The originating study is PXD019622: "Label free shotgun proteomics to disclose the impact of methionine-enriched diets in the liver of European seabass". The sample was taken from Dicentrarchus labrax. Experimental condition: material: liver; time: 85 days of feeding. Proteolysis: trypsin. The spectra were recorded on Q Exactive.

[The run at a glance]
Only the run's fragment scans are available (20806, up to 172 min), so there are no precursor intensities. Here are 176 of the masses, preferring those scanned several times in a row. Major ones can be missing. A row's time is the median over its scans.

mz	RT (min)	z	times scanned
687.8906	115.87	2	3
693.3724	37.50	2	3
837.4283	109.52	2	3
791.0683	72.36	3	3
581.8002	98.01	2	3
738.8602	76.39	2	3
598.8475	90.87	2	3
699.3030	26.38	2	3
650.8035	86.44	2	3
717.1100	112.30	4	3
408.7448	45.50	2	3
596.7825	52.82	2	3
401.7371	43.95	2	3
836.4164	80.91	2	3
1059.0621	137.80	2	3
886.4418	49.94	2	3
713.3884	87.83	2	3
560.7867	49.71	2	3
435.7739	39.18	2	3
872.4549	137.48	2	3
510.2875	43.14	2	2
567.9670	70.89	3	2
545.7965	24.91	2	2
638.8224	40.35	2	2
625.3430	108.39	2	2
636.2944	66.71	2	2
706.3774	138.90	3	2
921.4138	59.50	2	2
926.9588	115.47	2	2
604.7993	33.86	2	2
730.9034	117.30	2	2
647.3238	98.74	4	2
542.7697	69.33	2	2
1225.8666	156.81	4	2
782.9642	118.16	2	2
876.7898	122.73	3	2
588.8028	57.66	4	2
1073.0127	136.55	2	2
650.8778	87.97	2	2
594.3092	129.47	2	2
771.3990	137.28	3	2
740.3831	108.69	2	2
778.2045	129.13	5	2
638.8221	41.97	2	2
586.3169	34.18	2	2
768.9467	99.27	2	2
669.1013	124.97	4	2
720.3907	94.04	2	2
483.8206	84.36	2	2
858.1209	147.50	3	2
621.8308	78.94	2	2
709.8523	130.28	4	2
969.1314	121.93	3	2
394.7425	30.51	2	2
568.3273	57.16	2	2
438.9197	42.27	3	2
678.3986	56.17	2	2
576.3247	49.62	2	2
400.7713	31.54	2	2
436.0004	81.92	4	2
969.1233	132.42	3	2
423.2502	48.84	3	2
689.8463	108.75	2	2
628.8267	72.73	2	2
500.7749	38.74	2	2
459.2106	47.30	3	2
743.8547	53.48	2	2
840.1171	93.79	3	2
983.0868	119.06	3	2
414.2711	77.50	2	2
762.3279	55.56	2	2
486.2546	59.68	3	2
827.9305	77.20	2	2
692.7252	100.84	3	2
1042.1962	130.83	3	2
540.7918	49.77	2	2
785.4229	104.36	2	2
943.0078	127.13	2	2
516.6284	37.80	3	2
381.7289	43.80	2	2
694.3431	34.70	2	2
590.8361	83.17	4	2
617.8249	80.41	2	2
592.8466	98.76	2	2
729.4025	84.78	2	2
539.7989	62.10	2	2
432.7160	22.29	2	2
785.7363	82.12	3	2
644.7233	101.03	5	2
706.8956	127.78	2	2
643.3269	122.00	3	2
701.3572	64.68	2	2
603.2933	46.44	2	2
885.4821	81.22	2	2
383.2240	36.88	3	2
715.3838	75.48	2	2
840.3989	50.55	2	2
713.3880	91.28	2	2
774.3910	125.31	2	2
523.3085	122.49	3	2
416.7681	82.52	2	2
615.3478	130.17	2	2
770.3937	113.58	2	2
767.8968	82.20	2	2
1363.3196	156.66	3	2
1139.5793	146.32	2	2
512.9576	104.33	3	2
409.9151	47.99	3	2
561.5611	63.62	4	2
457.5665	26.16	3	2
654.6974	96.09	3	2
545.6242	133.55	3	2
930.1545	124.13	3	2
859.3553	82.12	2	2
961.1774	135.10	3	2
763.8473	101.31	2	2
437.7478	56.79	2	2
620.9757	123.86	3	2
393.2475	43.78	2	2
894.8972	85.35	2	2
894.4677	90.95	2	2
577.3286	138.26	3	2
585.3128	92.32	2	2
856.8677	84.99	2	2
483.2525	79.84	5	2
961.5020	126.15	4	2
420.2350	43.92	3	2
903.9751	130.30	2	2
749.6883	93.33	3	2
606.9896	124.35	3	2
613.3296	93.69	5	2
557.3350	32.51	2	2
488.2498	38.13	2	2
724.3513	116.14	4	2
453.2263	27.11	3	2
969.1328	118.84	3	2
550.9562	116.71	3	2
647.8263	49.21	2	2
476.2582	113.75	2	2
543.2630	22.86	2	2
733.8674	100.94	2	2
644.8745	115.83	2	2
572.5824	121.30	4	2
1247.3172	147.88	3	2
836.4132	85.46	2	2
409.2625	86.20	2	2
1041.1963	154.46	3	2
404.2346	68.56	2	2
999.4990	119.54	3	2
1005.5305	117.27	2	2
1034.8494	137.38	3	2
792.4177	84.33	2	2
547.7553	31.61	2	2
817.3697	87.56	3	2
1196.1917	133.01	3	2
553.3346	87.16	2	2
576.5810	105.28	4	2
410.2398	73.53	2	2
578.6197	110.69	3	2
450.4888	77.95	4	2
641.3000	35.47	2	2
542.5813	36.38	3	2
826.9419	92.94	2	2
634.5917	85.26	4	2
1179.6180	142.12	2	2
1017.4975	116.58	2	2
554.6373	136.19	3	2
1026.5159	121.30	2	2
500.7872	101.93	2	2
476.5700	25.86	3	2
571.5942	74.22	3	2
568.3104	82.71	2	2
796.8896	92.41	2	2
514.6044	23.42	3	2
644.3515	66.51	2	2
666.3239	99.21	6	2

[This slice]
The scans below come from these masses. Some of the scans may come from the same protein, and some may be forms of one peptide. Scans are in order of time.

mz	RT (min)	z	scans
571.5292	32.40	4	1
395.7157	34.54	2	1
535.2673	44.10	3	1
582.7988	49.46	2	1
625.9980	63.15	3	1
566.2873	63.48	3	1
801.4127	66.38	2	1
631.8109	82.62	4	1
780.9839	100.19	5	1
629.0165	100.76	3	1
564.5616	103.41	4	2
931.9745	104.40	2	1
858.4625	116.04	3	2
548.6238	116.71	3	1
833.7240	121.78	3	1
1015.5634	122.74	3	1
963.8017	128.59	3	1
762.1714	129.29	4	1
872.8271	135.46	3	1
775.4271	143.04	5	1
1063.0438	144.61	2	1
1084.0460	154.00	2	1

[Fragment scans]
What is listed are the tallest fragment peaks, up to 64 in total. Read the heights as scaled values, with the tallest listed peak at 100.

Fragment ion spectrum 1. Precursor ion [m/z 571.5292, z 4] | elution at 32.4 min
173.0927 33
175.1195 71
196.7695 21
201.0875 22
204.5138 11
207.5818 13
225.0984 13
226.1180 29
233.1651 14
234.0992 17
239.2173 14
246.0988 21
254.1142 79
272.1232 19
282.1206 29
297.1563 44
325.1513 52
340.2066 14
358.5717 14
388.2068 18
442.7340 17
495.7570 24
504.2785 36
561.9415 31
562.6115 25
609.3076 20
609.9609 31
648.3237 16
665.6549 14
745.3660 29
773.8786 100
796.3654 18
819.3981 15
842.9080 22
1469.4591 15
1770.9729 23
Assignments: 175.1195 y1 +R, 504.2785 y4 +TVE, 388.2068 y6^2 +RD, 609.3076 y10^2, 745.3660 y13^2 +NSA, 773.8786 y14^2 +G, 561.9415 y15^3 +H, 609.9609 y17^3 +GS, 201.0875 b2 +EA, 272.1232 b3 +A, 254.1142 b3-H2O, 325.1513 b4-H2O, 173.0927 a2, 225.0984 internal-SH, 282.1206 internal-GSH
Call: EAAALGSHGNSAVEVDRDTVER (prob. 90%)

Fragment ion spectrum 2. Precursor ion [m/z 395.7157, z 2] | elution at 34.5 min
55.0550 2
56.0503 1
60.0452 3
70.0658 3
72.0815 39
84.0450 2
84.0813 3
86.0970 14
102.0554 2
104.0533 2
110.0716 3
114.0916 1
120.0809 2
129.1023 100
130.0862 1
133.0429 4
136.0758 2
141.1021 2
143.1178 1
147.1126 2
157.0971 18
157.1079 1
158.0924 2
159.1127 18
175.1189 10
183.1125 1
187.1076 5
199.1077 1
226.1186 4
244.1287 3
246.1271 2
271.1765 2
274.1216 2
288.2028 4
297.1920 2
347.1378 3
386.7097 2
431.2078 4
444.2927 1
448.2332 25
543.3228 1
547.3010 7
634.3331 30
Assignments: 175.1189 y1 +R, 288.2028 y2 +L, 448.2332 y3 +C(cam), 547.3010 y4 +V, 634.3331 y5 +S, 157.0971 b2 +GV, 244.1287 b3 +S, 157.1079 y1-H2O, 158.0924 y1-NH3, 271.1765 y2-NH3, 431.2078 y3-NH3, 226.1186 b3-H2O, 129.1023 a2, 386.7097 prec-H2O^2, 159.1127 internal-VS-CO, 187.1076 internal-VS, 246.1271 internal-C(cam)L-CO, 274.1216 internal-C(cam)L, 347.1378 internal-SVC(cam), 60.0452 imm(S), 72.0815 imm(V), 86.0970 imm(L/I), 133.0429 imm(C(cam))
Call: GVSVC(cam)LR (prob. 98%)

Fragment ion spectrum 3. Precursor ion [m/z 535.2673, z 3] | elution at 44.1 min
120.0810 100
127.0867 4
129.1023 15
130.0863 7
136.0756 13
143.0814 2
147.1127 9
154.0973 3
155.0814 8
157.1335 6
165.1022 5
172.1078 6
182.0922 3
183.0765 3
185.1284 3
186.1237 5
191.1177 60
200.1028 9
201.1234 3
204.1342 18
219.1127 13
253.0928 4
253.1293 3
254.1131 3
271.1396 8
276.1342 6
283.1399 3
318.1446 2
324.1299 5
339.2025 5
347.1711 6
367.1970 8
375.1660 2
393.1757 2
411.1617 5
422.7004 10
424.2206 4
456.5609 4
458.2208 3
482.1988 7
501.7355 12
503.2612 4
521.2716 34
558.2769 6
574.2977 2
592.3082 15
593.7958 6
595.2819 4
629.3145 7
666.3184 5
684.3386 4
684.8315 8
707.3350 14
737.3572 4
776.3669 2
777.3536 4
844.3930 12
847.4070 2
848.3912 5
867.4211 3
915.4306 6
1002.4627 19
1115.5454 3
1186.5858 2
Assignments: 147.1127 y1 +K, 204.1342 y2 +G, 367.1970 y3 +Y, 424.2206 y4 +G, 521.2716 y5 +P, 592.3082 y6 +A, 707.3350 y7 +D, 844.3930 y8 +H, 422.7004 y8^2, 915.4306 y9 +A, 458.2208 y9^2, 1002.4627 y10 +S, 501.7355 y10^2, 1115.5454 y11 +I, 558.2769 y11^2, 1186.5858 y12 +A, 593.7958 y12^2, 629.3145 y13^2 +A, 219.1127 b2 +AF, 347.1711 b3 +Q, 129.1023 y1-H2O, 130.0863 y1-NH3, 186.1237 y2-H2O, 684.3386 y14-H2O^2, 684.8315 y14-NH3^2, 191.1177 a2, 127.0867 internal-PG-CO, 143.0814 internal-AA, 155.0814 internal-PG, 157.1335 internal-AI-CO, 172.1078 internal-QA-CO, 185.1284 internal-AI, 200.1028 internal-QA, 201.1234 internal-IS, 253.0928 internal-HD, 271.1396 internal-QAA, 276.1342 internal-FQ, 318.1446 internal-PGY, 324.1299 internal-AHD, 375.1660 internal-PGYG, 411.1617 internal-SAHD, 120.0810 imm(F), 136.0756 imm(Y)
Call: AFQAAISAHDAPGYGK (prob. 99%)

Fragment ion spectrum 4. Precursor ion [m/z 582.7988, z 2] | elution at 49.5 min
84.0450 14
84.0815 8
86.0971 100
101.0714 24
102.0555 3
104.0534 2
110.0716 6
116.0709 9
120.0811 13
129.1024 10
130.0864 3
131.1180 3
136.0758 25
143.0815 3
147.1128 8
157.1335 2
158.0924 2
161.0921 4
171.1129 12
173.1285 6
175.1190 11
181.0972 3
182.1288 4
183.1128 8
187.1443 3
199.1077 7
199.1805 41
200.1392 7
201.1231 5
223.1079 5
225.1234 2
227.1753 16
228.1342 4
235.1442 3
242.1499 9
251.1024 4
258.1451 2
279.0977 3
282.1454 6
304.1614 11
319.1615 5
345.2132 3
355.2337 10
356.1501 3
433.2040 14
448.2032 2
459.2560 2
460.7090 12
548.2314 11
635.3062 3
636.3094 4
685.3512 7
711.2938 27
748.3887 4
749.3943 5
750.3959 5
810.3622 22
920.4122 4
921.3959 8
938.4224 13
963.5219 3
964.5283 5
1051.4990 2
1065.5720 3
Assignments: 175.1190 y1 +R, 304.1614 y2 +E, 433.2040 y3 +E, 548.2314 y4 +D, 711.2938 y5 +Y, 356.1501 y5^2, 810.3622 y6 +V, 938.4224 y7 +Q, 1051.4990 y8 +L, 227.1753 b2 +IL, 355.2337 b3 +Q, 158.0924 y1-NH3, 920.4122 y7-H2O, 921.3959 y7-NH3, 460.7090 y7-H2O^2, 199.1805 a2, 200.1392 internal-QV-CO, 228.1342 internal-QV, 242.1499 internal-LQ, 251.1024 internal-YD-CO, 279.0977 internal-YD, 84.0450 imm(E-H2O), 86.0971 imm(L/I), 101.0714 imm(Q), 102.0555 imm(E), 136.0758 imm(Y)
Call: ILQVYDEER (prob. 99%)

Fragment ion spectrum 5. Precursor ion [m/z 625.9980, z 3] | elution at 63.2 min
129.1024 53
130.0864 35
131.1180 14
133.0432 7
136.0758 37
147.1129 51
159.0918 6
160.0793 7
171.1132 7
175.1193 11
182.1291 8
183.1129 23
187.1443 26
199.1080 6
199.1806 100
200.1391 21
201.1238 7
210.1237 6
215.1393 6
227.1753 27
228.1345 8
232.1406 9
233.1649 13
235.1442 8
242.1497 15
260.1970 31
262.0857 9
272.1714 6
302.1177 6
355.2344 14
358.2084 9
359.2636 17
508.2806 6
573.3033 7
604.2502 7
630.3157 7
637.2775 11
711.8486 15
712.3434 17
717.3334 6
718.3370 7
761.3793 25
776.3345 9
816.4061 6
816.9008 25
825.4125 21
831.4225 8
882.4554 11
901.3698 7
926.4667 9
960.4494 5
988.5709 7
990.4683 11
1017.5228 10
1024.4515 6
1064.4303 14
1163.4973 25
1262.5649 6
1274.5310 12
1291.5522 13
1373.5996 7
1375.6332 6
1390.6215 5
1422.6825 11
Against scan 4, this peptide measures about 711.39 Da heavier. The peaks in common include scan 4's b2 and b3. Moved by the same mass, divided by the ion's charge: scan 4's y5 to 1422.6825 (y11 here), y5^2 to 711.8486 (y11^2 here).
Assignments: 147.1129 y1 +K, 260.1970 y2 +L, 359.2636 y3 +V, 508.2806 y8^2, 630.3157 y10^2 +DE, 1422.6825 y11 +Y, 711.8486 y11^2, 761.3793 y12^2 +V, 825.4125 y13^2 +Q, 227.1753 b2 +IL, 355.2344 b3 +Q, 990.4683 b8, 129.1024 y1-H2O, 130.0864 y1-NH3, 816.4061 y13-H2O^2, 816.9008 y13-NH3^2, 199.1806 a2, 200.1391 internal-QV-CO, 228.1345 internal-QV, 242.1497 internal-LQ, 136.0758 imm(Y)
Call: ILQVYDEERQQDVLK (prob. 99%)

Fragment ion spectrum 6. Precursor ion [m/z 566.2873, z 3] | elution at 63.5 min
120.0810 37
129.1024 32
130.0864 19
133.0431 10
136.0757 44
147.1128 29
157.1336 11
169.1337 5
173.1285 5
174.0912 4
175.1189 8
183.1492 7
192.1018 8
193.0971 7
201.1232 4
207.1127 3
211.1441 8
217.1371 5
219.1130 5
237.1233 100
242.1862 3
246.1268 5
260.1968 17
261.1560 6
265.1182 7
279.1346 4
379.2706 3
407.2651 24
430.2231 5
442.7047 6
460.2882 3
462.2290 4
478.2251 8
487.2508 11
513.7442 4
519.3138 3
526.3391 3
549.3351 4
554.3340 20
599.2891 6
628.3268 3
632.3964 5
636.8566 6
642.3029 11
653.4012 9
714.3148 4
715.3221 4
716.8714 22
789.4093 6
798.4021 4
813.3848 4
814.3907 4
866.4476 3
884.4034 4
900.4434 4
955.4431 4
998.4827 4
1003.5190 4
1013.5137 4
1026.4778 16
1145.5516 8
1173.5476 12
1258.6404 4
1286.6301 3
Assignments: 147.1128 y1 +K, 260.1968 y2 +L, 407.2651 y3 +F, 549.3351 y5 +AA, 1003.5190 y9, 636.8566 y11^2 +IR, 716.8714 y12^2 +C(cam), 798.4021 y13^2 +Y, 265.1182 b2 +TY, 129.1024 y1-H2O, 130.0864 y1-NH3, 242.1862 y2-H2O, 460.2882 y4-H2O, 237.1233 a2, 219.1130 internal-AF, 430.2231 internal-C(cam)IR, 120.0810 imm(F), 133.0431 imm(C(cam)), 136.0757 imm(Y)
Call: TYC(cam)IRPDQNAAFLK (prob. 99%)

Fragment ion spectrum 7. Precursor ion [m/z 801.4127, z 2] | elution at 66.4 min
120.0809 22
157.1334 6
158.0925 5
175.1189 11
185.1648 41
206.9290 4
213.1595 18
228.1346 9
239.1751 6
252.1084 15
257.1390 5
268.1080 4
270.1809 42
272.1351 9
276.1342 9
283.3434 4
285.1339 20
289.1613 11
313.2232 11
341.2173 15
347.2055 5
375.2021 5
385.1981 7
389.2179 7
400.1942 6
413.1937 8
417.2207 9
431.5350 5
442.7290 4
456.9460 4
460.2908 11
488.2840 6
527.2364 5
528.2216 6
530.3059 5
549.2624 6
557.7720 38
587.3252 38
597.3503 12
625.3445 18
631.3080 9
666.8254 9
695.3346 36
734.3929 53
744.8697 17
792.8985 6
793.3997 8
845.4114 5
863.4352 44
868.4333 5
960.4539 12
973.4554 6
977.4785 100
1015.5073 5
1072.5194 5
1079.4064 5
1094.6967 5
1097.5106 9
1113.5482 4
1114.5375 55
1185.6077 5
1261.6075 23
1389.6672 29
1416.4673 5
Assignments: 175.1189 y1 +R, 289.1613 y2 +N, 417.2207 y3 +Q, 530.3059 y4 +L, 587.3252 y5 +G, 734.3929 y6 +F, 863.4352 y7 +E, 977.4785 y8 +N, 1114.5375 y9 +H, 557.7720 y9^2, 1261.6075 y10 +F, 631.3080 y10^2, 666.8254 y11^2 +A, 1389.6672 y12 +G, 695.3346 y12^2, 744.8697 y13^2 +V, 213.1595 b2 +LV, 270.1809 b3 +G, 341.2173 b4 +A, 488.2840 b5 +F, 625.3445 b6 +H, 868.4333 b8 +NE, 1015.5073 b9 +F, 1072.5194 b10 +G, 1185.6077 b11 +L, 158.0925 y1-NH3, 272.1351 y2-NH3, 400.1942 y3-NH3, 960.4539 y8-NH3, 1097.5106 y9-NH3, 549.2624 y9-NH3^2, 185.1648 a2, 313.2232 a4, 460.2908 a5, 597.3503 a6, 792.8985 prec-NH3^2, 228.1346 internal-VGA, 252.1084 internal-HN, 257.1390 internal-FH-CO, 276.1342 internal-GAF, 285.1339 internal-FH, 375.2021 internal-VGAF, 413.1937 internal-GAFH, 528.2216 internal-FHNE, 120.0809 imm(F), 793.3997 prec-NH3^2 M+1
Call: LVGAFHNEFGLQNR (prob. 99%)

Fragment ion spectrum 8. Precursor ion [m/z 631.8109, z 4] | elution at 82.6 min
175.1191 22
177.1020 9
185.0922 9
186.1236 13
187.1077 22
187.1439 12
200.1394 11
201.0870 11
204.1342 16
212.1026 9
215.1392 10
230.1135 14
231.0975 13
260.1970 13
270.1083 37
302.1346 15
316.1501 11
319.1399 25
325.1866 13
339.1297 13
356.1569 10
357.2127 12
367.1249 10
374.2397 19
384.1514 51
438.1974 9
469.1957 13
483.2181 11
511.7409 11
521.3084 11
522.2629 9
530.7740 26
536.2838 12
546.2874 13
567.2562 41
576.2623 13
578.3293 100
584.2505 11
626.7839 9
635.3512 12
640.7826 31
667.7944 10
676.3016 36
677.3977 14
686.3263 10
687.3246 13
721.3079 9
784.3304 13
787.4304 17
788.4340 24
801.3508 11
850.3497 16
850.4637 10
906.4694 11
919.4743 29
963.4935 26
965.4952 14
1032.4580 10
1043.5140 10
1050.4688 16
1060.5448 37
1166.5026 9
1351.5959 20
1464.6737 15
Assignments: 260.1970 y2 +IK, 374.2397 y3 +N, 521.3084 y4 +F, 578.3293 y5 +G, 677.3977 y6 +V, 906.4694 y8 +DN, 963.4935 y9 +G, 1060.5448 y10 +P, 530.7740 y10^2, 187.1077 b2 +SV, 316.1501 b3 +E, 584.2505 b5 +MH, 721.3079 b6 +H, 850.3497 b7 +E, 469.1957 b8^2 +S, 1050.4688 b9 +L, 576.2623 b10^2 +T, 640.7826 b11^2 +E, 1351.5959 b12 +A, 676.3016 b12^2, 1464.6737 b13 +L, 357.2127 y3-NH3, 1043.5140 y10-NH3, 522.2629 y10-NH3^2, 1032.4580 b9-H2O, 567.2562 b10-H2O^2, 187.1439 internal-LT-CO, 201.0870 internal-EA, 215.1392 internal-LT, 231.0975 internal-TE, 270.1083 internal-PGD, 302.1346 internal-TEA, 319.1399 internal-GFN, 384.1514 internal-PGDN, 483.2181 internal-PGDNV
Call: SVEMHHESLTEALPGDNVGFNIK (prob. 99%)

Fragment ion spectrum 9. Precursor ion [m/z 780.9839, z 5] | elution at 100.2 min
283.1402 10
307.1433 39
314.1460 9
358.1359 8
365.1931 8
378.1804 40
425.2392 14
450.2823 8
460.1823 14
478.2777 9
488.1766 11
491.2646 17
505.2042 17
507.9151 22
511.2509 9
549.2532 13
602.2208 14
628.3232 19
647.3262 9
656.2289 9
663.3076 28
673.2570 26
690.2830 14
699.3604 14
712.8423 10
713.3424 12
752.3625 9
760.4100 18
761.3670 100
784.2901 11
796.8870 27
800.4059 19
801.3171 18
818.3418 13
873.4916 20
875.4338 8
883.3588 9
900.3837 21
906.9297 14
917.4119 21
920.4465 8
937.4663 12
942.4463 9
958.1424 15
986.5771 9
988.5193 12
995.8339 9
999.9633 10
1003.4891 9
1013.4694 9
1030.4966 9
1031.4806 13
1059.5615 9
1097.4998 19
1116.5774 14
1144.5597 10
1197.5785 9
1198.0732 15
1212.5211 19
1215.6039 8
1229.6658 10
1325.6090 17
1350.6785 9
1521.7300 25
Assignments: 307.1433 y2 +C(cam)K, 378.1804 y3 +A, 491.2646 y4 +I, 628.3232 y5 +H, 699.3604 y6 +A, 800.4059 y7 +T, 937.4663 y8 +H, 1097.4998 y9 +C(cam), 549.2532 y9^2, 1212.5211 y10 +D, 1325.6090 y11 +L, 663.3076 y11^2, 712.8423 y12^2 +V, 1521.7300 y13 +P, 761.3670 y13^2, 507.9151 y13^3, 796.8870 y14^2 +A, 906.9297 y16^2 +GY, 942.4463 y17^2 +A, 999.9633 y18^2 +N(deam), 1197.5785 y22^2, 358.1359 b4, 505.2042 b5 +F, 690.2830 b7 +NA, 818.3418 b8 +Q, 917.4119 b9 +V, 1030.4966 b10 +I, 920.4465 y8-NH3, 752.3625 y13-H2O^2, 488.1766 b5-NH3, 602.2208 b6-NH3, 673.2570 b7-NH3, 801.3171 b8-NH3, 900.3837 b9-NH3, 1013.4694 b10-NH3, 283.1402 internal-PGQ, 314.1460 internal-NAQ, 365.1931 internal-LNH, 425.2392 internal-PVLD, 478.2777 internal-ILNH, 511.2509 internal-PGQIN(deam), 713.3424 y12^2 M+1, 1198.0732 y22^2 M+1
Call: GADNFNAQVIILNHPGQIN(deam)AGYAPVLDC(cam)HTAHIAC(cam)K (prob. 95%)

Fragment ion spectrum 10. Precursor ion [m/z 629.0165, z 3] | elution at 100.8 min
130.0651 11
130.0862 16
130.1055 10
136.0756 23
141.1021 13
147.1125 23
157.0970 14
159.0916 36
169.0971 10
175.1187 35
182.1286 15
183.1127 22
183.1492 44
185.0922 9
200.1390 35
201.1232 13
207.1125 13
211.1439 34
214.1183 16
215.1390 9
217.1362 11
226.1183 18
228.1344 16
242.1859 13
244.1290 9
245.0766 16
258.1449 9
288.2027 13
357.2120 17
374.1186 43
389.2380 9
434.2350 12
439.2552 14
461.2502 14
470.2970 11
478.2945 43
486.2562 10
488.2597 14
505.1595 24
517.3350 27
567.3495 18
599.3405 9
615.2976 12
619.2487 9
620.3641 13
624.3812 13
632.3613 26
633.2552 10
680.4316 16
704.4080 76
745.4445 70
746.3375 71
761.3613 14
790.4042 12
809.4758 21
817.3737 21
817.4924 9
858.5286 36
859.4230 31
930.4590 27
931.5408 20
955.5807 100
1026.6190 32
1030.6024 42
Assignments: 147.1125 y1 +K, 389.2380 y3 +LE, 517.3350 y4 +K, 632.3613 y5 +D, 745.4445 y6 +L, 858.5286 y7 +I, 955.5807 y8 +P, 478.2945 y8^2, 1026.6190 y9 +A, 242.1859 b2 +LK, 357.2120 b3 +D, 486.2562 b4 +E, 615.2976 b5 +E, 746.3375 b6 +M, 859.4230 b7 +I, 930.4590 b8 +A, 130.0862 y1-NH3, 258.1449 y2-H2O, 374.1186 internal-DEE, 439.2552 internal-PILD, 470.2970 internal-ILDK, 505.1595 internal-DEEM, 567.3495 internal-PILDK, 680.4316 internal-PILDKL
Call: LKDEEMIAPILDKLEK (prob. 99%)

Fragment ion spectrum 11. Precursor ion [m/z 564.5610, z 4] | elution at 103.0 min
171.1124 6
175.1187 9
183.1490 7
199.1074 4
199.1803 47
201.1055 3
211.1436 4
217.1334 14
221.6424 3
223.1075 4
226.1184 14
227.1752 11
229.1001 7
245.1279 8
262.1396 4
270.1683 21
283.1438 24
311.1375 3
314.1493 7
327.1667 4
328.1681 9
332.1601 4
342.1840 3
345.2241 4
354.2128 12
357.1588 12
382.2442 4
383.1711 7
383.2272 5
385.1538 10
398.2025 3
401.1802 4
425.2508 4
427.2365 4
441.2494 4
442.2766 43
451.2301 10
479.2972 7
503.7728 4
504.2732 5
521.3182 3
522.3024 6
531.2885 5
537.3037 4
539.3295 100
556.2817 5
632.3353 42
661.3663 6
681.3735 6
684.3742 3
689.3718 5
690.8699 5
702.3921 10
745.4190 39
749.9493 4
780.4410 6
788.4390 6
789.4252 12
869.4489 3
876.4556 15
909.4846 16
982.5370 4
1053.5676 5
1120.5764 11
Assignments: 175.1187 y1 +R, 345.2241 y3 +LG, 442.2766 y4 +P, 221.6424 y4^2, 539.3295 y5 +P, 270.1683 y5^2, 702.3921 y6 +Y, 789.4252 y7 +S, 876.4556 y8 +S, 1120.5764 y10 +PF, 227.1752 b2 +LI, 425.2508 y4-NH3, 522.3024 y5-NH3, 199.1803 a2, 171.1124 internal-LG, 183.1490 internal-IP-CO, 211.1436 internal-IP, 217.1334 internal-PF-CO, 226.1184 internal-PQ, 245.1279 internal-PF, 314.1493 internal-PFS-H2O, 328.1681 internal-PMV, 332.1601 internal-PFS, 354.2128 internal-PQK, 427.2365 internal-PMVV, 556.2817 internal-PMVVE, 681.3735 internal-PQKPMV
Call: LIPQKPMVVEPFSSYPPLGR (prob. 90%)
Another precursor seems to contribute: MPIVGLGTWR, 2+, precursor 565.31. Ions: 229.1001 b2, 342.1840 b3, 441.2494 b4, 689.3718 y6, 788.4390 y7

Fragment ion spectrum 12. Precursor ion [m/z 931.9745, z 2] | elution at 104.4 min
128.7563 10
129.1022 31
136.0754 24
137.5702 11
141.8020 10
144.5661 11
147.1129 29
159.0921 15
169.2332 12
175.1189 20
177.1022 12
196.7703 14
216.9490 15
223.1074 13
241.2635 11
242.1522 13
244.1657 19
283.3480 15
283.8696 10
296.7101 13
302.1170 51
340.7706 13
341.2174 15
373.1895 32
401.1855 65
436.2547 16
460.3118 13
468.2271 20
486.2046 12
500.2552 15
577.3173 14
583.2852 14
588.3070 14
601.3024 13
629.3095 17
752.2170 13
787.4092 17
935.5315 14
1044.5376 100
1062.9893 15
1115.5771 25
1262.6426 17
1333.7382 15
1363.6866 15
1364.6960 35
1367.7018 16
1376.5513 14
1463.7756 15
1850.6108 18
Assignments: 147.1129 y1 +K, 577.3173 y5, 1044.5376 y9, 1115.5771 y10 +A, 1262.6426 y11 +F, 1363.6866 y12 +T, 302.1170 b3 +PGM(ox), 401.1855 b4 +V, 500.2552 b5 +V, 601.3024 b6 +T, 129.1022 y1-H2O, 436.2547 b5-CH4SO, 583.2852 b6-H2O, 373.1895 a4, 468.2271 internal-PPC(cam)L
Call: PGM(ox)VVTFAPPC(cam)LTTEVK (prob. 90%); P(ox)GMVVTFAPPC(cam)LTTEVK (prob. 10%)
The peaks do not settle the modification site.

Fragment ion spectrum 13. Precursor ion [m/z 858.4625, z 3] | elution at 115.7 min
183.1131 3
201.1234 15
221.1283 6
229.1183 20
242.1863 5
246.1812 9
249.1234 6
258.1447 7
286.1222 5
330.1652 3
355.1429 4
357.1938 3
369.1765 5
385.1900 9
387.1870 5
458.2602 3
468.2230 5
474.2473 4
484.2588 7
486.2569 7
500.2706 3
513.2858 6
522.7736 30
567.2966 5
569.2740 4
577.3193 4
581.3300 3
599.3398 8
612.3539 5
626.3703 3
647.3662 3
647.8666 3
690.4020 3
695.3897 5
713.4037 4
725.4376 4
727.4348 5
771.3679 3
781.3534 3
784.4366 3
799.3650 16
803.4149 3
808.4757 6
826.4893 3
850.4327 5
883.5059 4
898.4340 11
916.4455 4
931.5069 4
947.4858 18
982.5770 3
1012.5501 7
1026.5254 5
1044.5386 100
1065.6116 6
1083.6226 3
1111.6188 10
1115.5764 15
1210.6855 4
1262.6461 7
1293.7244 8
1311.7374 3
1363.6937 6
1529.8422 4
Relative to scan 12, the neutral mass is about 710.43 Da heavier. Recurring here: that scan's y5, y9, y10, y11 and y12. Moved by the same mass: that scan's b3 to 1012.5501 (b10 here), b4 to 1111.6188 (b11 here), b5 to 1210.6855 (b12 here), b6 to 1311.7374 (b13 here).
Assignments: 246.1812 y2 +VK, 577.3193 y5 +TTE, 690.4020 y6 +L, 850.4327 y7 +C(cam), 947.4858 y8 +P, 474.2473 y8^2, 1044.5386 y9 +P, 522.7736 y9^2, 1115.5764 y10 +A, 1262.6461 y11 +F, 1363.6937 y12 +T, 229.1183 b2 +VE, 330.1652 b3 +T, 387.1870 b4 +G, 486.2569 b5 +V, 599.3398 b6 +L, 727.4348 b7 +K, 1012.5501 b10 +PGM, 1111.6188 b11 +V, 1210.6855 b12 +V, 1311.7374 b13 +T, 1529.8422 b15 +FA, 458.2602 y4-H2O, 1026.5254 y9-H2O, 369.1765 b4-H2O, 581.3300 b6-H2O, 1293.7244 b13-H2O, 647.3662 b13-H2O^2, 201.1234 a2, 1083.6226 a11, 221.1283 internal-TF-CO, 242.1863 internal-LK, 249.1234 internal-TF, 258.1447 internal-TGV, 286.1222 internal-PGM, 355.1429 internal-PPC(cam), 385.1900 internal-PGMV, 484.2588 internal-PGMVV, 569.2740 internal-PPC(cam)LT, 647.8666 b13-H2O^2 M+1
Call: VETGVLKPGMVVTFAPPC(cam)LTTEVK (prob. 99%)

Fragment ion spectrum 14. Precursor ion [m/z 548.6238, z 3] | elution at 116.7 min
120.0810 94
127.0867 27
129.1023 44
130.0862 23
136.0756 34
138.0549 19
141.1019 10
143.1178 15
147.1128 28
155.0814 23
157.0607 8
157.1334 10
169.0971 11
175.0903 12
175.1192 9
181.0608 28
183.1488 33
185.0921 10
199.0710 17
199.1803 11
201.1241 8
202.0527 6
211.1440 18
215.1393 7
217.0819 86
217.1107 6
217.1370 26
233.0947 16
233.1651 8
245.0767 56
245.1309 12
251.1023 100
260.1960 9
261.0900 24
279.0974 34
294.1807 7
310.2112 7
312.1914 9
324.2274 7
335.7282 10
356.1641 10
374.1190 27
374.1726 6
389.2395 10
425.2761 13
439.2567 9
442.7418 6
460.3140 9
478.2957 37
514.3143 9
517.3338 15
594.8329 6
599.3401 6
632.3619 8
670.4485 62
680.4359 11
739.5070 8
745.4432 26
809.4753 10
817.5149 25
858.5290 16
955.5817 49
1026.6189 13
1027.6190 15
Relative to scan 10, the neutral mass is about 241.18 Da lighter. Shared peaks include that scan's y3, y4, y5, y6, y7, y8, y8^2 and y9. Moved by the same mass: that scan's b4 to 245.0767 (b2 here), b5 to 374.1190 (b3 here).
Assignments: 147.1128 y1 +K, 389.2395 y3 +LE, 517.3338 y4 +K, 632.3619 y5 +D, 745.4432 y6 +L, 858.5290 y7 +I, 955.5817 y8 +P, 478.2957 y8^2, 1026.6189 y9 +A, 245.0767 b2 +DE, 374.1190 b3 +E, 129.1023 y1-H2O, 130.0862 y1-NH3, 217.0819 a2, 324.2274 internal-PIL, 356.1641 internal-EMI-H2O, 374.1726 internal-EMI, 439.2567 internal-PILD, 680.4359 internal-PILDKL, 1027.6190 y9 M+1
Call: DEEMIAPILDKLEK (prob. 99%)

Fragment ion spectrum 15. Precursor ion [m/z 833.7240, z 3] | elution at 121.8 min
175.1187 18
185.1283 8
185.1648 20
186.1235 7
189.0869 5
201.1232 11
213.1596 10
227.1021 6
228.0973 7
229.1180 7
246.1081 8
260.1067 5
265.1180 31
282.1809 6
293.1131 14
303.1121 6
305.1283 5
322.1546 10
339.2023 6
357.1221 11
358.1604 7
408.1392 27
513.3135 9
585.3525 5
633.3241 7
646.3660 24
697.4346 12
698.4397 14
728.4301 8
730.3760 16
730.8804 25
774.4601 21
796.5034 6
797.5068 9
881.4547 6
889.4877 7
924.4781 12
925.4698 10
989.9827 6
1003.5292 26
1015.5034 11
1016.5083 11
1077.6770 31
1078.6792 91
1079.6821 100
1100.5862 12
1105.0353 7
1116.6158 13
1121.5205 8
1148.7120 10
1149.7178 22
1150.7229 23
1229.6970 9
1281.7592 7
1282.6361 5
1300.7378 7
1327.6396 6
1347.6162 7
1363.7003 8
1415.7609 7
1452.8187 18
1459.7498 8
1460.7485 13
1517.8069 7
Assignments: 175.1187 y1 +R, 646.3660 y5, 774.4601 y6 +K, 889.4877 y7 +D, 1003.5292 y8 +N, 1116.6158 y9 +I, 1229.6970 y10 +L, 1300.7378 y11 +A, 1415.7609 y12 +D, 989.9827 y17^2, 293.1131 b2 +YE, 408.1392 b3 +D, 265.1180 a2, 358.1604 internal-EDL
Call: YEDLEDSMTDALINDKPQFVR (prob. 90%)

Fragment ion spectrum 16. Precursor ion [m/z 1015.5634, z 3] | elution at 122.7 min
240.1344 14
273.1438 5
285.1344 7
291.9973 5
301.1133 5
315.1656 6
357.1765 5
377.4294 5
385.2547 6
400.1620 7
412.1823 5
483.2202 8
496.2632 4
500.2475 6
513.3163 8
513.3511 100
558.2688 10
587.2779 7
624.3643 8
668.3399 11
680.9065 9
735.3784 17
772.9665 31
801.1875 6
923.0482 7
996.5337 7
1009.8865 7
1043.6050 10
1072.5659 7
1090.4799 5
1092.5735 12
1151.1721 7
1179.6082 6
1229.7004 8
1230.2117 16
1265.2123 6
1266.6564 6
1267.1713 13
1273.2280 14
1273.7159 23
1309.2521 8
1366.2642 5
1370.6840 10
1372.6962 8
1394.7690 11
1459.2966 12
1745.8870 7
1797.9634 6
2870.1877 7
Assignments: 385.2547 y3 +PLR, 513.3511 y4 +K, 624.3643 y11^2, 680.9065 y12^2 +L, 772.9665 y14^2 +AI, 1043.6050 y19^2, 1229.7004 y23^2, 1273.2280 y24^2 +S, 315.1656 b3 +KEG, 500.2475 b5 +NA, 587.2779 b6 +S, 1072.5659 b11, 1797.9634 b18, 996.5337 b20^2 +PP, 1266.6564 b25^2, 240.1344 b2-H2O, 412.1823 b4-NH3, 483.2202 b5-NH3, 285.1344 b6-H2O^2, 1009.8865 prec-NH3^3, 301.1133 internal-EGN, 1230.2117 y23^2 M+1
Call: KEGNASGTTLLEALDAILPPARPTDKPLR (prob. 90%)

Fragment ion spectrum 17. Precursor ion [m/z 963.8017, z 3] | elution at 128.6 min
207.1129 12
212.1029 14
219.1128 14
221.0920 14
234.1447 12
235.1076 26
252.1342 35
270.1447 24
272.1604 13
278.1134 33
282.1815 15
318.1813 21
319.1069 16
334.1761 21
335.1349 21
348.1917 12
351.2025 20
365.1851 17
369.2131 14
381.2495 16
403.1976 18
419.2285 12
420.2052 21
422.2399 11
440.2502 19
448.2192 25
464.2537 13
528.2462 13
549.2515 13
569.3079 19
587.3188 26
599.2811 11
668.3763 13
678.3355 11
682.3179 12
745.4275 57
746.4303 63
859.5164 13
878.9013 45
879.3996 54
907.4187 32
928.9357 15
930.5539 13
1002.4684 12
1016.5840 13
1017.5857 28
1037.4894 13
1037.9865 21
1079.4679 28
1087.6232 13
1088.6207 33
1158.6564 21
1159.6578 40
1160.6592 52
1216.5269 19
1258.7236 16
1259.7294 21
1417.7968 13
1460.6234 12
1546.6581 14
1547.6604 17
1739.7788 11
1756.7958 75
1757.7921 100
Assignments: 420.2052 y4, 549.2515 y5 +E, 907.4187 y8 +NML, 1079.4679 y10 +GD, 1216.5269 y11 +H, 1546.6581 y14 +SGW, 1756.7958 y16 +PI, 878.9013 y16^2, 1037.4894 y19^2 +AFV, 334.1761 b3 +IGY, 448.2192 b4 +N, 1739.7788 y16-NH3, 528.2462 b5-NH3, 599.2811 b6-NH3, 252.1342 internal-PAT-H2O, 270.1447 internal-PAT, 272.1604 internal-ATV, 318.1813 internal-VAF, 335.1349 internal-GYN, 369.2131 internal-PATV, 419.2285 internal-TVAF, 440.2502 internal-PATVA, 587.3188 internal-PATVAF, 678.3355 internal-PISGWH, 879.3996 y16^2 M+1, 1037.9865 y19^2 M+1, 1547.6604 y14 M+1, 1757.7921 y16 M+1
Call: IGYNPATVAFVPISGWHGDNMLEGSEK (prob. 50%); IGYNPATVAFVPISGWHGDNMLEASDK (prob. 40%)
Another sequence also explains some of the peaks.

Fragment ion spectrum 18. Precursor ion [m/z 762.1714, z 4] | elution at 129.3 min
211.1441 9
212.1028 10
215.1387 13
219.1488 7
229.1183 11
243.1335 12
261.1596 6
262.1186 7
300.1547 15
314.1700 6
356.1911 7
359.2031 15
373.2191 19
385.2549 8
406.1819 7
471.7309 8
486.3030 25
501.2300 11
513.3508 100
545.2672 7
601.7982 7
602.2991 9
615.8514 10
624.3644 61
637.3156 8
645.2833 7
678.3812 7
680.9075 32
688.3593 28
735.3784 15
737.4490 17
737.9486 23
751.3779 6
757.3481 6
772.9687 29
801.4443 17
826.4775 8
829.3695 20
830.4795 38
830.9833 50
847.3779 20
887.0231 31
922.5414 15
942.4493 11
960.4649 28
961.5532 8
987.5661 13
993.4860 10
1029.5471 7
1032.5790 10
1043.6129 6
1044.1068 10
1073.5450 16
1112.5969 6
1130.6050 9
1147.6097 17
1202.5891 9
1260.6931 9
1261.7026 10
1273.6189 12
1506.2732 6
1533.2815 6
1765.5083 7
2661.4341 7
Compared with scan 16, the neutral mass is about 0.99 Da heavier. Shared peaks include scan 16's y3, y4, y11^2, y12^2, y14^2 and y19^2. Shifted by that mass: that scan's b5 to 501.2300, b11 to 1073.5450.
Assignments: 385.2549 y3 +PLR, 513.3508 y4 +K, 826.4775 y7 +PTD, 624.3644 y11^2, 680.9075 y12^2 +L, 737.4490 y13^2 +I, 772.9687 y14^2 +A, 830.4795 y15^2 +D, 887.0231 y16^2 +L, 922.5414 y17^2 +A, 1043.6129 y19^2 +LE, 501.2300 b5, 645.2833 b7 +SG, 847.3779 b9 +TT, 960.4649 b10 +L, 1073.5450 b11 +L, 1202.5891 b12 +E, 601.7982 b12^2, 1273.6189 b13 +A, 637.3156 b13^2, 751.3779 b15^2 +LD, 615.8514 y11-NH3^2, 829.3695 b9-H2O, 942.4493 b10-H2O, 471.7309 b10-H2O^2, 211.1441 internal-LP, 215.1387 internal-TL, 229.1183 internal-LD, 243.1335 internal-LE, 300.1547 internal-ALD, 314.1700 internal-LEA, 602.2991 b12^2 M+1, 737.9486 y13^2 M+1, 830.9833 y15^2 M+1, 1044.1068 y19^2 M+1
Call: KEGN(deam)ASGTTLLEALDAILPPARPTDKPLR (prob. 95%)

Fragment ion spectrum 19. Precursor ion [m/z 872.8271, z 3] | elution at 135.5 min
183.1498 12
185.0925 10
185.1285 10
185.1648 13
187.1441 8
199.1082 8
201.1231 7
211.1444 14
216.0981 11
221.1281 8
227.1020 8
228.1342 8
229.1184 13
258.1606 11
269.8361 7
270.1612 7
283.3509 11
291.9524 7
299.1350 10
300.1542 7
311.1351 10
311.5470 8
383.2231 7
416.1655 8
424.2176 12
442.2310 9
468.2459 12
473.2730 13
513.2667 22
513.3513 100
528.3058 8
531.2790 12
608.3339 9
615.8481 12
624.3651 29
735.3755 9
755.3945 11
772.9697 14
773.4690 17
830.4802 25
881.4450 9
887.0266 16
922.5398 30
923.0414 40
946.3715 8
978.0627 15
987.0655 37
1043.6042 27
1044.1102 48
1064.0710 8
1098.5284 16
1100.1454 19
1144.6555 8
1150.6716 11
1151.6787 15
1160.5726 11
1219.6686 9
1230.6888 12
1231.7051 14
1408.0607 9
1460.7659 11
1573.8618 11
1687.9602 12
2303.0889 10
Compared with scan 16, this peptide measures about 428.21 Da lighter. Recurring here: scan 16's y4, y11^2, y14^2 and y19^2.
Assignments: 513.3513 y4, 1150.6716 y10, 624.3651 y11^2 +P, 772.9697 y14^2 +AIL, 830.4802 y15^2 +D, 887.0266 y16^2 +L, 922.5398 y17^2 +A, 987.0655 y18^2 +E, 1043.6042 y19^2 +L, 1100.1454 y20^2 +L, 216.0981 b3 +ASG, 531.2790 b6 +TTL, 1230.6888 y11-NH3, 615.8481 y11-NH3^2, 978.0627 y18-H2O^2, 299.1350 b4-H2O, 513.2667 b6-H2O, 755.3945 b8-H2O, 183.1498 internal-LP-CO, 185.1285 internal-AL, 199.1082 internal-PT, 201.1231 internal-LD-CO, 211.1444 internal-LP, 229.1184 internal-LD, 300.1542 internal-ALD, 442.2310 internal-PTDK, 773.4690 y14^2 M+1, 923.0414 y17^2 M+1, 1044.1102 y19^2 M+1, 1151.6787 y10 M+1
Call: ASGTTLLEALDAILPPARPTDKPLR (prob. 90%)

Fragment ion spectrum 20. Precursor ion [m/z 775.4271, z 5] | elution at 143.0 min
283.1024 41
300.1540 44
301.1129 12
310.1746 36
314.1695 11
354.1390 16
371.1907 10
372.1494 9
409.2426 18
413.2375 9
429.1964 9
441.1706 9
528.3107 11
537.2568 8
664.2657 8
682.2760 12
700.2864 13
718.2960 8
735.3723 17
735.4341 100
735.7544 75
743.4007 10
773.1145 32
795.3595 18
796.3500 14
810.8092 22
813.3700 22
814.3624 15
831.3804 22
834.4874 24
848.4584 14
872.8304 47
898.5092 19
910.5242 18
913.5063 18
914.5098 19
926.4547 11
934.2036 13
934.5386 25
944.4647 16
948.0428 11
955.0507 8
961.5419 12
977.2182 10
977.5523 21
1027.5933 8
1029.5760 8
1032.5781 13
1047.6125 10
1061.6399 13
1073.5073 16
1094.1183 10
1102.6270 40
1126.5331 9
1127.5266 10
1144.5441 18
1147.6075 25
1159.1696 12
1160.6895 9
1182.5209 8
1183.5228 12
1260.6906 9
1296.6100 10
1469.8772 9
Assignments: 310.1746 y2 +YK, 409.2426 y3 +V, 1469.8772 y12, 1102.6270 y19^2, 1159.1696 y20^2 +L, 773.1145 y20^3, 810.8092 y21^3 +I, 834.4874 y22^3 +A, 872.8304 y23^3 +D, 910.5242 y24^3 +L, 934.2036 y25^3 +A, 977.2182 y26^3 +E, 301.1129 b3 +EGN, 372.1494 b4 +A, 718.2960 b8, 831.3804 b9 +L, 944.4647 b10 +L, 1073.5073 b11 +E, 1144.5441 b12 +A, 961.5419 y16-NH3^2, 1094.1183 y19-NH3^2, 283.1024 b3-H2O, 354.1390 b4-H2O, 441.1706 b5-H2O, 700.2864 b8-H2O, 813.3700 b9-H2O, 926.4547 b10-H2O, 1126.5331 b12-H2O, 1127.5266 b12-NH3, 300.1540 internal-ALD, 314.1695 internal-LEA, 371.1907 internal-ALDA, 413.2375 internal-LDAI, 429.1964 internal-EALD, 934.5386 y25^3 M+1, 977.5523 y26^3 M+1
Call: EGNASGTTLLEALDAILPPARPTDKPLRLPLQDVYK (prob. 90%)
Another precursor seems to contribute: DEGWLAEHMLILGITNPQGVK, 3+, precursor 774.40. Ions: 528.3107 y5, 743.4007 y7, 913.5063 y9, 1182.5209 b10

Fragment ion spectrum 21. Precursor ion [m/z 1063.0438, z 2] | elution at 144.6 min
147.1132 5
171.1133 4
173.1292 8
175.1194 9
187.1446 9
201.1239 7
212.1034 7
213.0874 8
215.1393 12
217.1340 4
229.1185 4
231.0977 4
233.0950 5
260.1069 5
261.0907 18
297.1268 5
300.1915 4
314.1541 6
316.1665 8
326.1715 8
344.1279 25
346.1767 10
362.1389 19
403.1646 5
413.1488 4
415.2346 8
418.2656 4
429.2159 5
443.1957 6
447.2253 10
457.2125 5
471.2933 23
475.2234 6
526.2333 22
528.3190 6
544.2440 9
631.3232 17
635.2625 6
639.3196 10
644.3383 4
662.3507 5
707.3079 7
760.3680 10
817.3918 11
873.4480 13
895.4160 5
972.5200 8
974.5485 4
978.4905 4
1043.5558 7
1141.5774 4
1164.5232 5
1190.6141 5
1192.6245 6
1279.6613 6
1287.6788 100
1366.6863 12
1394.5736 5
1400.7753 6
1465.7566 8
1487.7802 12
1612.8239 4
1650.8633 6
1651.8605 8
Assignments: 147.1132 y1 +K, 471.2933 y4 +PNI, 631.3232 y5 +C(cam), 760.3680 y6 +E, 873.4480 y7 +L, 972.5200 y8 +V, 1043.5558 y9 +A, 1287.6788 y11 +PF, 644.3383 y11^2, 1400.7753 y12 +I, 1650.8633 y14 +YS, 261.0907 b2 +ME, 362.1389 b3 +T, 475.2234 b4 +L, 344.1279 b3-H2O, 457.2125 b4-H2O, 707.3079 b6-H2O, 233.0950 a2, 447.2253 a4, 171.1133 internal-AV, 173.1292 internal-SI-CO, 187.1446 internal-TL-CO, 201.1239 internal-SI, 212.1034 internal-PN, 213.0874 internal-ET-H2O, 215.1393 internal-TL, 231.0977 internal-ET, 316.1665 internal-PFA, 403.1646 internal-LEC(cam), 415.2346 internal-PFAV, 528.3190 internal-PFAVL, 1651.8605 y14 M+1
Call: METLYSIPFAVLEC(cam)PNIK (prob. 99%)

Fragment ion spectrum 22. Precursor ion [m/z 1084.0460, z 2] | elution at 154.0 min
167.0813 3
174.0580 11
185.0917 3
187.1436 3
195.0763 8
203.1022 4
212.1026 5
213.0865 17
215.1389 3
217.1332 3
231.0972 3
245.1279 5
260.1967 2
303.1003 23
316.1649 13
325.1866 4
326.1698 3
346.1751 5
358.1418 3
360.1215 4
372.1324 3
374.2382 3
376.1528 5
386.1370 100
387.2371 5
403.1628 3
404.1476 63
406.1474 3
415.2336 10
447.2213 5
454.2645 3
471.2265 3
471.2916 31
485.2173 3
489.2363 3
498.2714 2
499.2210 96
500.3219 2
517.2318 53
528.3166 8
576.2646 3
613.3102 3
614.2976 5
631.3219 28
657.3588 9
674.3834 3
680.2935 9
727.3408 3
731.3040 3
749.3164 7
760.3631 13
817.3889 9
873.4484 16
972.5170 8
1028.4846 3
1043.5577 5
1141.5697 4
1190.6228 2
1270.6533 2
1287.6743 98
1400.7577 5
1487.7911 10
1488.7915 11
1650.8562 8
Against scan 21, the neutral mass is about 42.00 Da heavier. The peaks in common include scan 21's y5, y6, y7, y8, y9, y11, y12 and y14. Shifted by that mass: scan 21's b2 to 303.1003, b3 to 404.1476, b4 to 517.2318.
Assignments: 260.1967 y2 +IK, 374.2382 y3 +N, 471.2916 y4 +P, 631.3219 y5 +C(cam), 760.3631 y6 +E, 873.4484 y7 +L, 972.5170 y8 +V, 1043.5577 y9 +A, 1190.6228 y10 +F, 1287.6743 y11 +P, 1400.7577 y12 +I, 1487.7911 y13 +S, 1650.8562 y14 +Y, 174.0580 b1 +(ac)-M, 303.1003 b2 +E, 404.1476 b3 +T, 517.2318 b4 +L, 680.2935 b5 +Y, 454.2645 y4-NH3, 614.2976 y5-NH3, 1270.6533 y11-NH3, 386.1370 b3-H2O, 499.2210 b4-H2O, 749.3164 b6-H2O, 376.1528 a3, 489.2363 a4, 187.1436 internal-TL-CO, 203.1022 internal-ET-CO, 212.1026 internal-PN, 213.0865 internal-ET-H2O, 215.1389 internal-TL, 217.1332 internal-PF-CO, 231.0972 internal-ET, 245.1279 internal-PF, 316.1649 internal-PFA, 325.1866 internal-PNI, 372.1324 internal-C(cam)PN, 403.1628 internal-LEC(cam), 415.2336 internal-PFAV, 485.2173 internal-C(cam)PNI, 528.3166 internal-PFAVL, 657.3588 internal-PFAVLE, 1488.7915 y13 M+1
Call: (ac)-METLYSIPFAVLEC(cam)PNIK (prob. 99%)

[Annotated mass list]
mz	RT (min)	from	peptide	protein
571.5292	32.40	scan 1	EAAALGSHGNSAVEVDRDTVER	atp6v1g1
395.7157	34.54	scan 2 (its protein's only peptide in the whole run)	GVSVC(cam)LR	Pentraxin (PTX) domain-containing protein (A0A8C4DEP2) (rests on one peptide)
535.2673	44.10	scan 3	AFQAAISAHDAPGYGK	NIPSNAP3B
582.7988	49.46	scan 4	ILQVYDEER	Sodium/potassium-transporting ATPase subunit beta (A0A8P4KIY0)
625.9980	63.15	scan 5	ILQVYDEERQQDVLK	Sodium/potassium-transporting ATPase subunit beta (A0A8P4KIY0)
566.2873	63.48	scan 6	TYC(cam)IRPDQNAAFLK	NIPSNAP3B
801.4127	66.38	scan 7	LVGAFHNEFGLQNR	NIPSNAP3B
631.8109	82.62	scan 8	SVEMHHESLTEALPGDNVGFNIK	a variant or close relative of Elongation factor 1-alpha (A0A8C4GTH8)
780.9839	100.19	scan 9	GADNFNAQVIILNHPGQIN(deam)AGYAPVLDC(cam)HTAHIAC(cam)K	Elongation factor 1-alpha (A0A8C4GTH8)
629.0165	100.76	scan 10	LKDEEMIAPILDKLEK	Obg like ATPase 1 (A0A8C4EGE8)
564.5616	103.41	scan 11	LIPQKPMVVEPFSSYPPLGR	Elongation factor 1-alpha (A0A8C4GTH8)
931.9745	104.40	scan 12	PGM(ox)VVTFAPPC(cam)LTTEVK (site uncertain)	Elongation factor 1-alpha (A0A8C4GTH8)
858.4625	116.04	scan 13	VETGVLKPGMVVTFAPPC(cam)LTTEVK	Elongation factor 1-alpha (A0A8C4GTH8)
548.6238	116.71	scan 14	DEEMIAPILDKLEK	Obg like ATPase 1 (A0A8C4EGE8)
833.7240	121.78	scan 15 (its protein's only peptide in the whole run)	YEDLEDSMTDALINDKPQFVR	trpm4a (rests on one peptide)
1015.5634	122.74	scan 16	KEGNASGTTLLEALDAILPPARPTDKPLR	Elongation factor 1-alpha (A0A8C4GTH8)
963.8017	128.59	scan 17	IGYNPATVAFVPISGWHGDNMLEGSEK (only a guess)	Elongation factor 1-alpha (A0A8C4GTH8), if the peptide is right
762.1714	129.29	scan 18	KEGN(deam)ASGTTLLEALDAILPPARPTDKPLR	Elongation factor 1-alpha (A0A8C4GTH8)
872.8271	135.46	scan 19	ASGTTLLEALDAILPPARPTDKPLR	Elongation factor 1-alpha (A0A8C4GTH8)
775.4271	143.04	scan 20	EGNASGTTLLEALDAILPPARPTDKPLRLPLQDVYK	Elongation factor 1-alpha (A0A8C4GTH8)
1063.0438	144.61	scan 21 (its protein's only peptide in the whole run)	METLYSIPFAVLEC(cam)PNIK	ostc (rests on one peptide)
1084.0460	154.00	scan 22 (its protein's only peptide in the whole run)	(ac)-METLYSIPFAVLEC(cam)PNIK	ostc (rests on one peptide)

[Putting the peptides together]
- Scans 3, 6 and 7: 3 peptides of Nipsnap homolog 3A (NIPSNAP3B, A0A8P4KEW4). These scans cover residues 48-61 and 171-200 of its 254 residues.
- Scans 4 and 5: 2 peptides of Sodium/potassium-transporting ATPase subunit beta (A0A8P4KIY0). These scans cover residues 107-121 of its 299 residues.
- Scans 8, 9, 11, 12, 13, 16, 18, 19 and 20: 8 peptides of Elongation factor 1-alpha (LOC127358272, A0A8C4GTH8) or of its close relatives. Scan 17 may belong here too.
- Scans 10 and 14: 2 peptides of Obg like ATPase 1 (A0A8C4EGE8). These scans cover residues 153-168 of its 369 residues.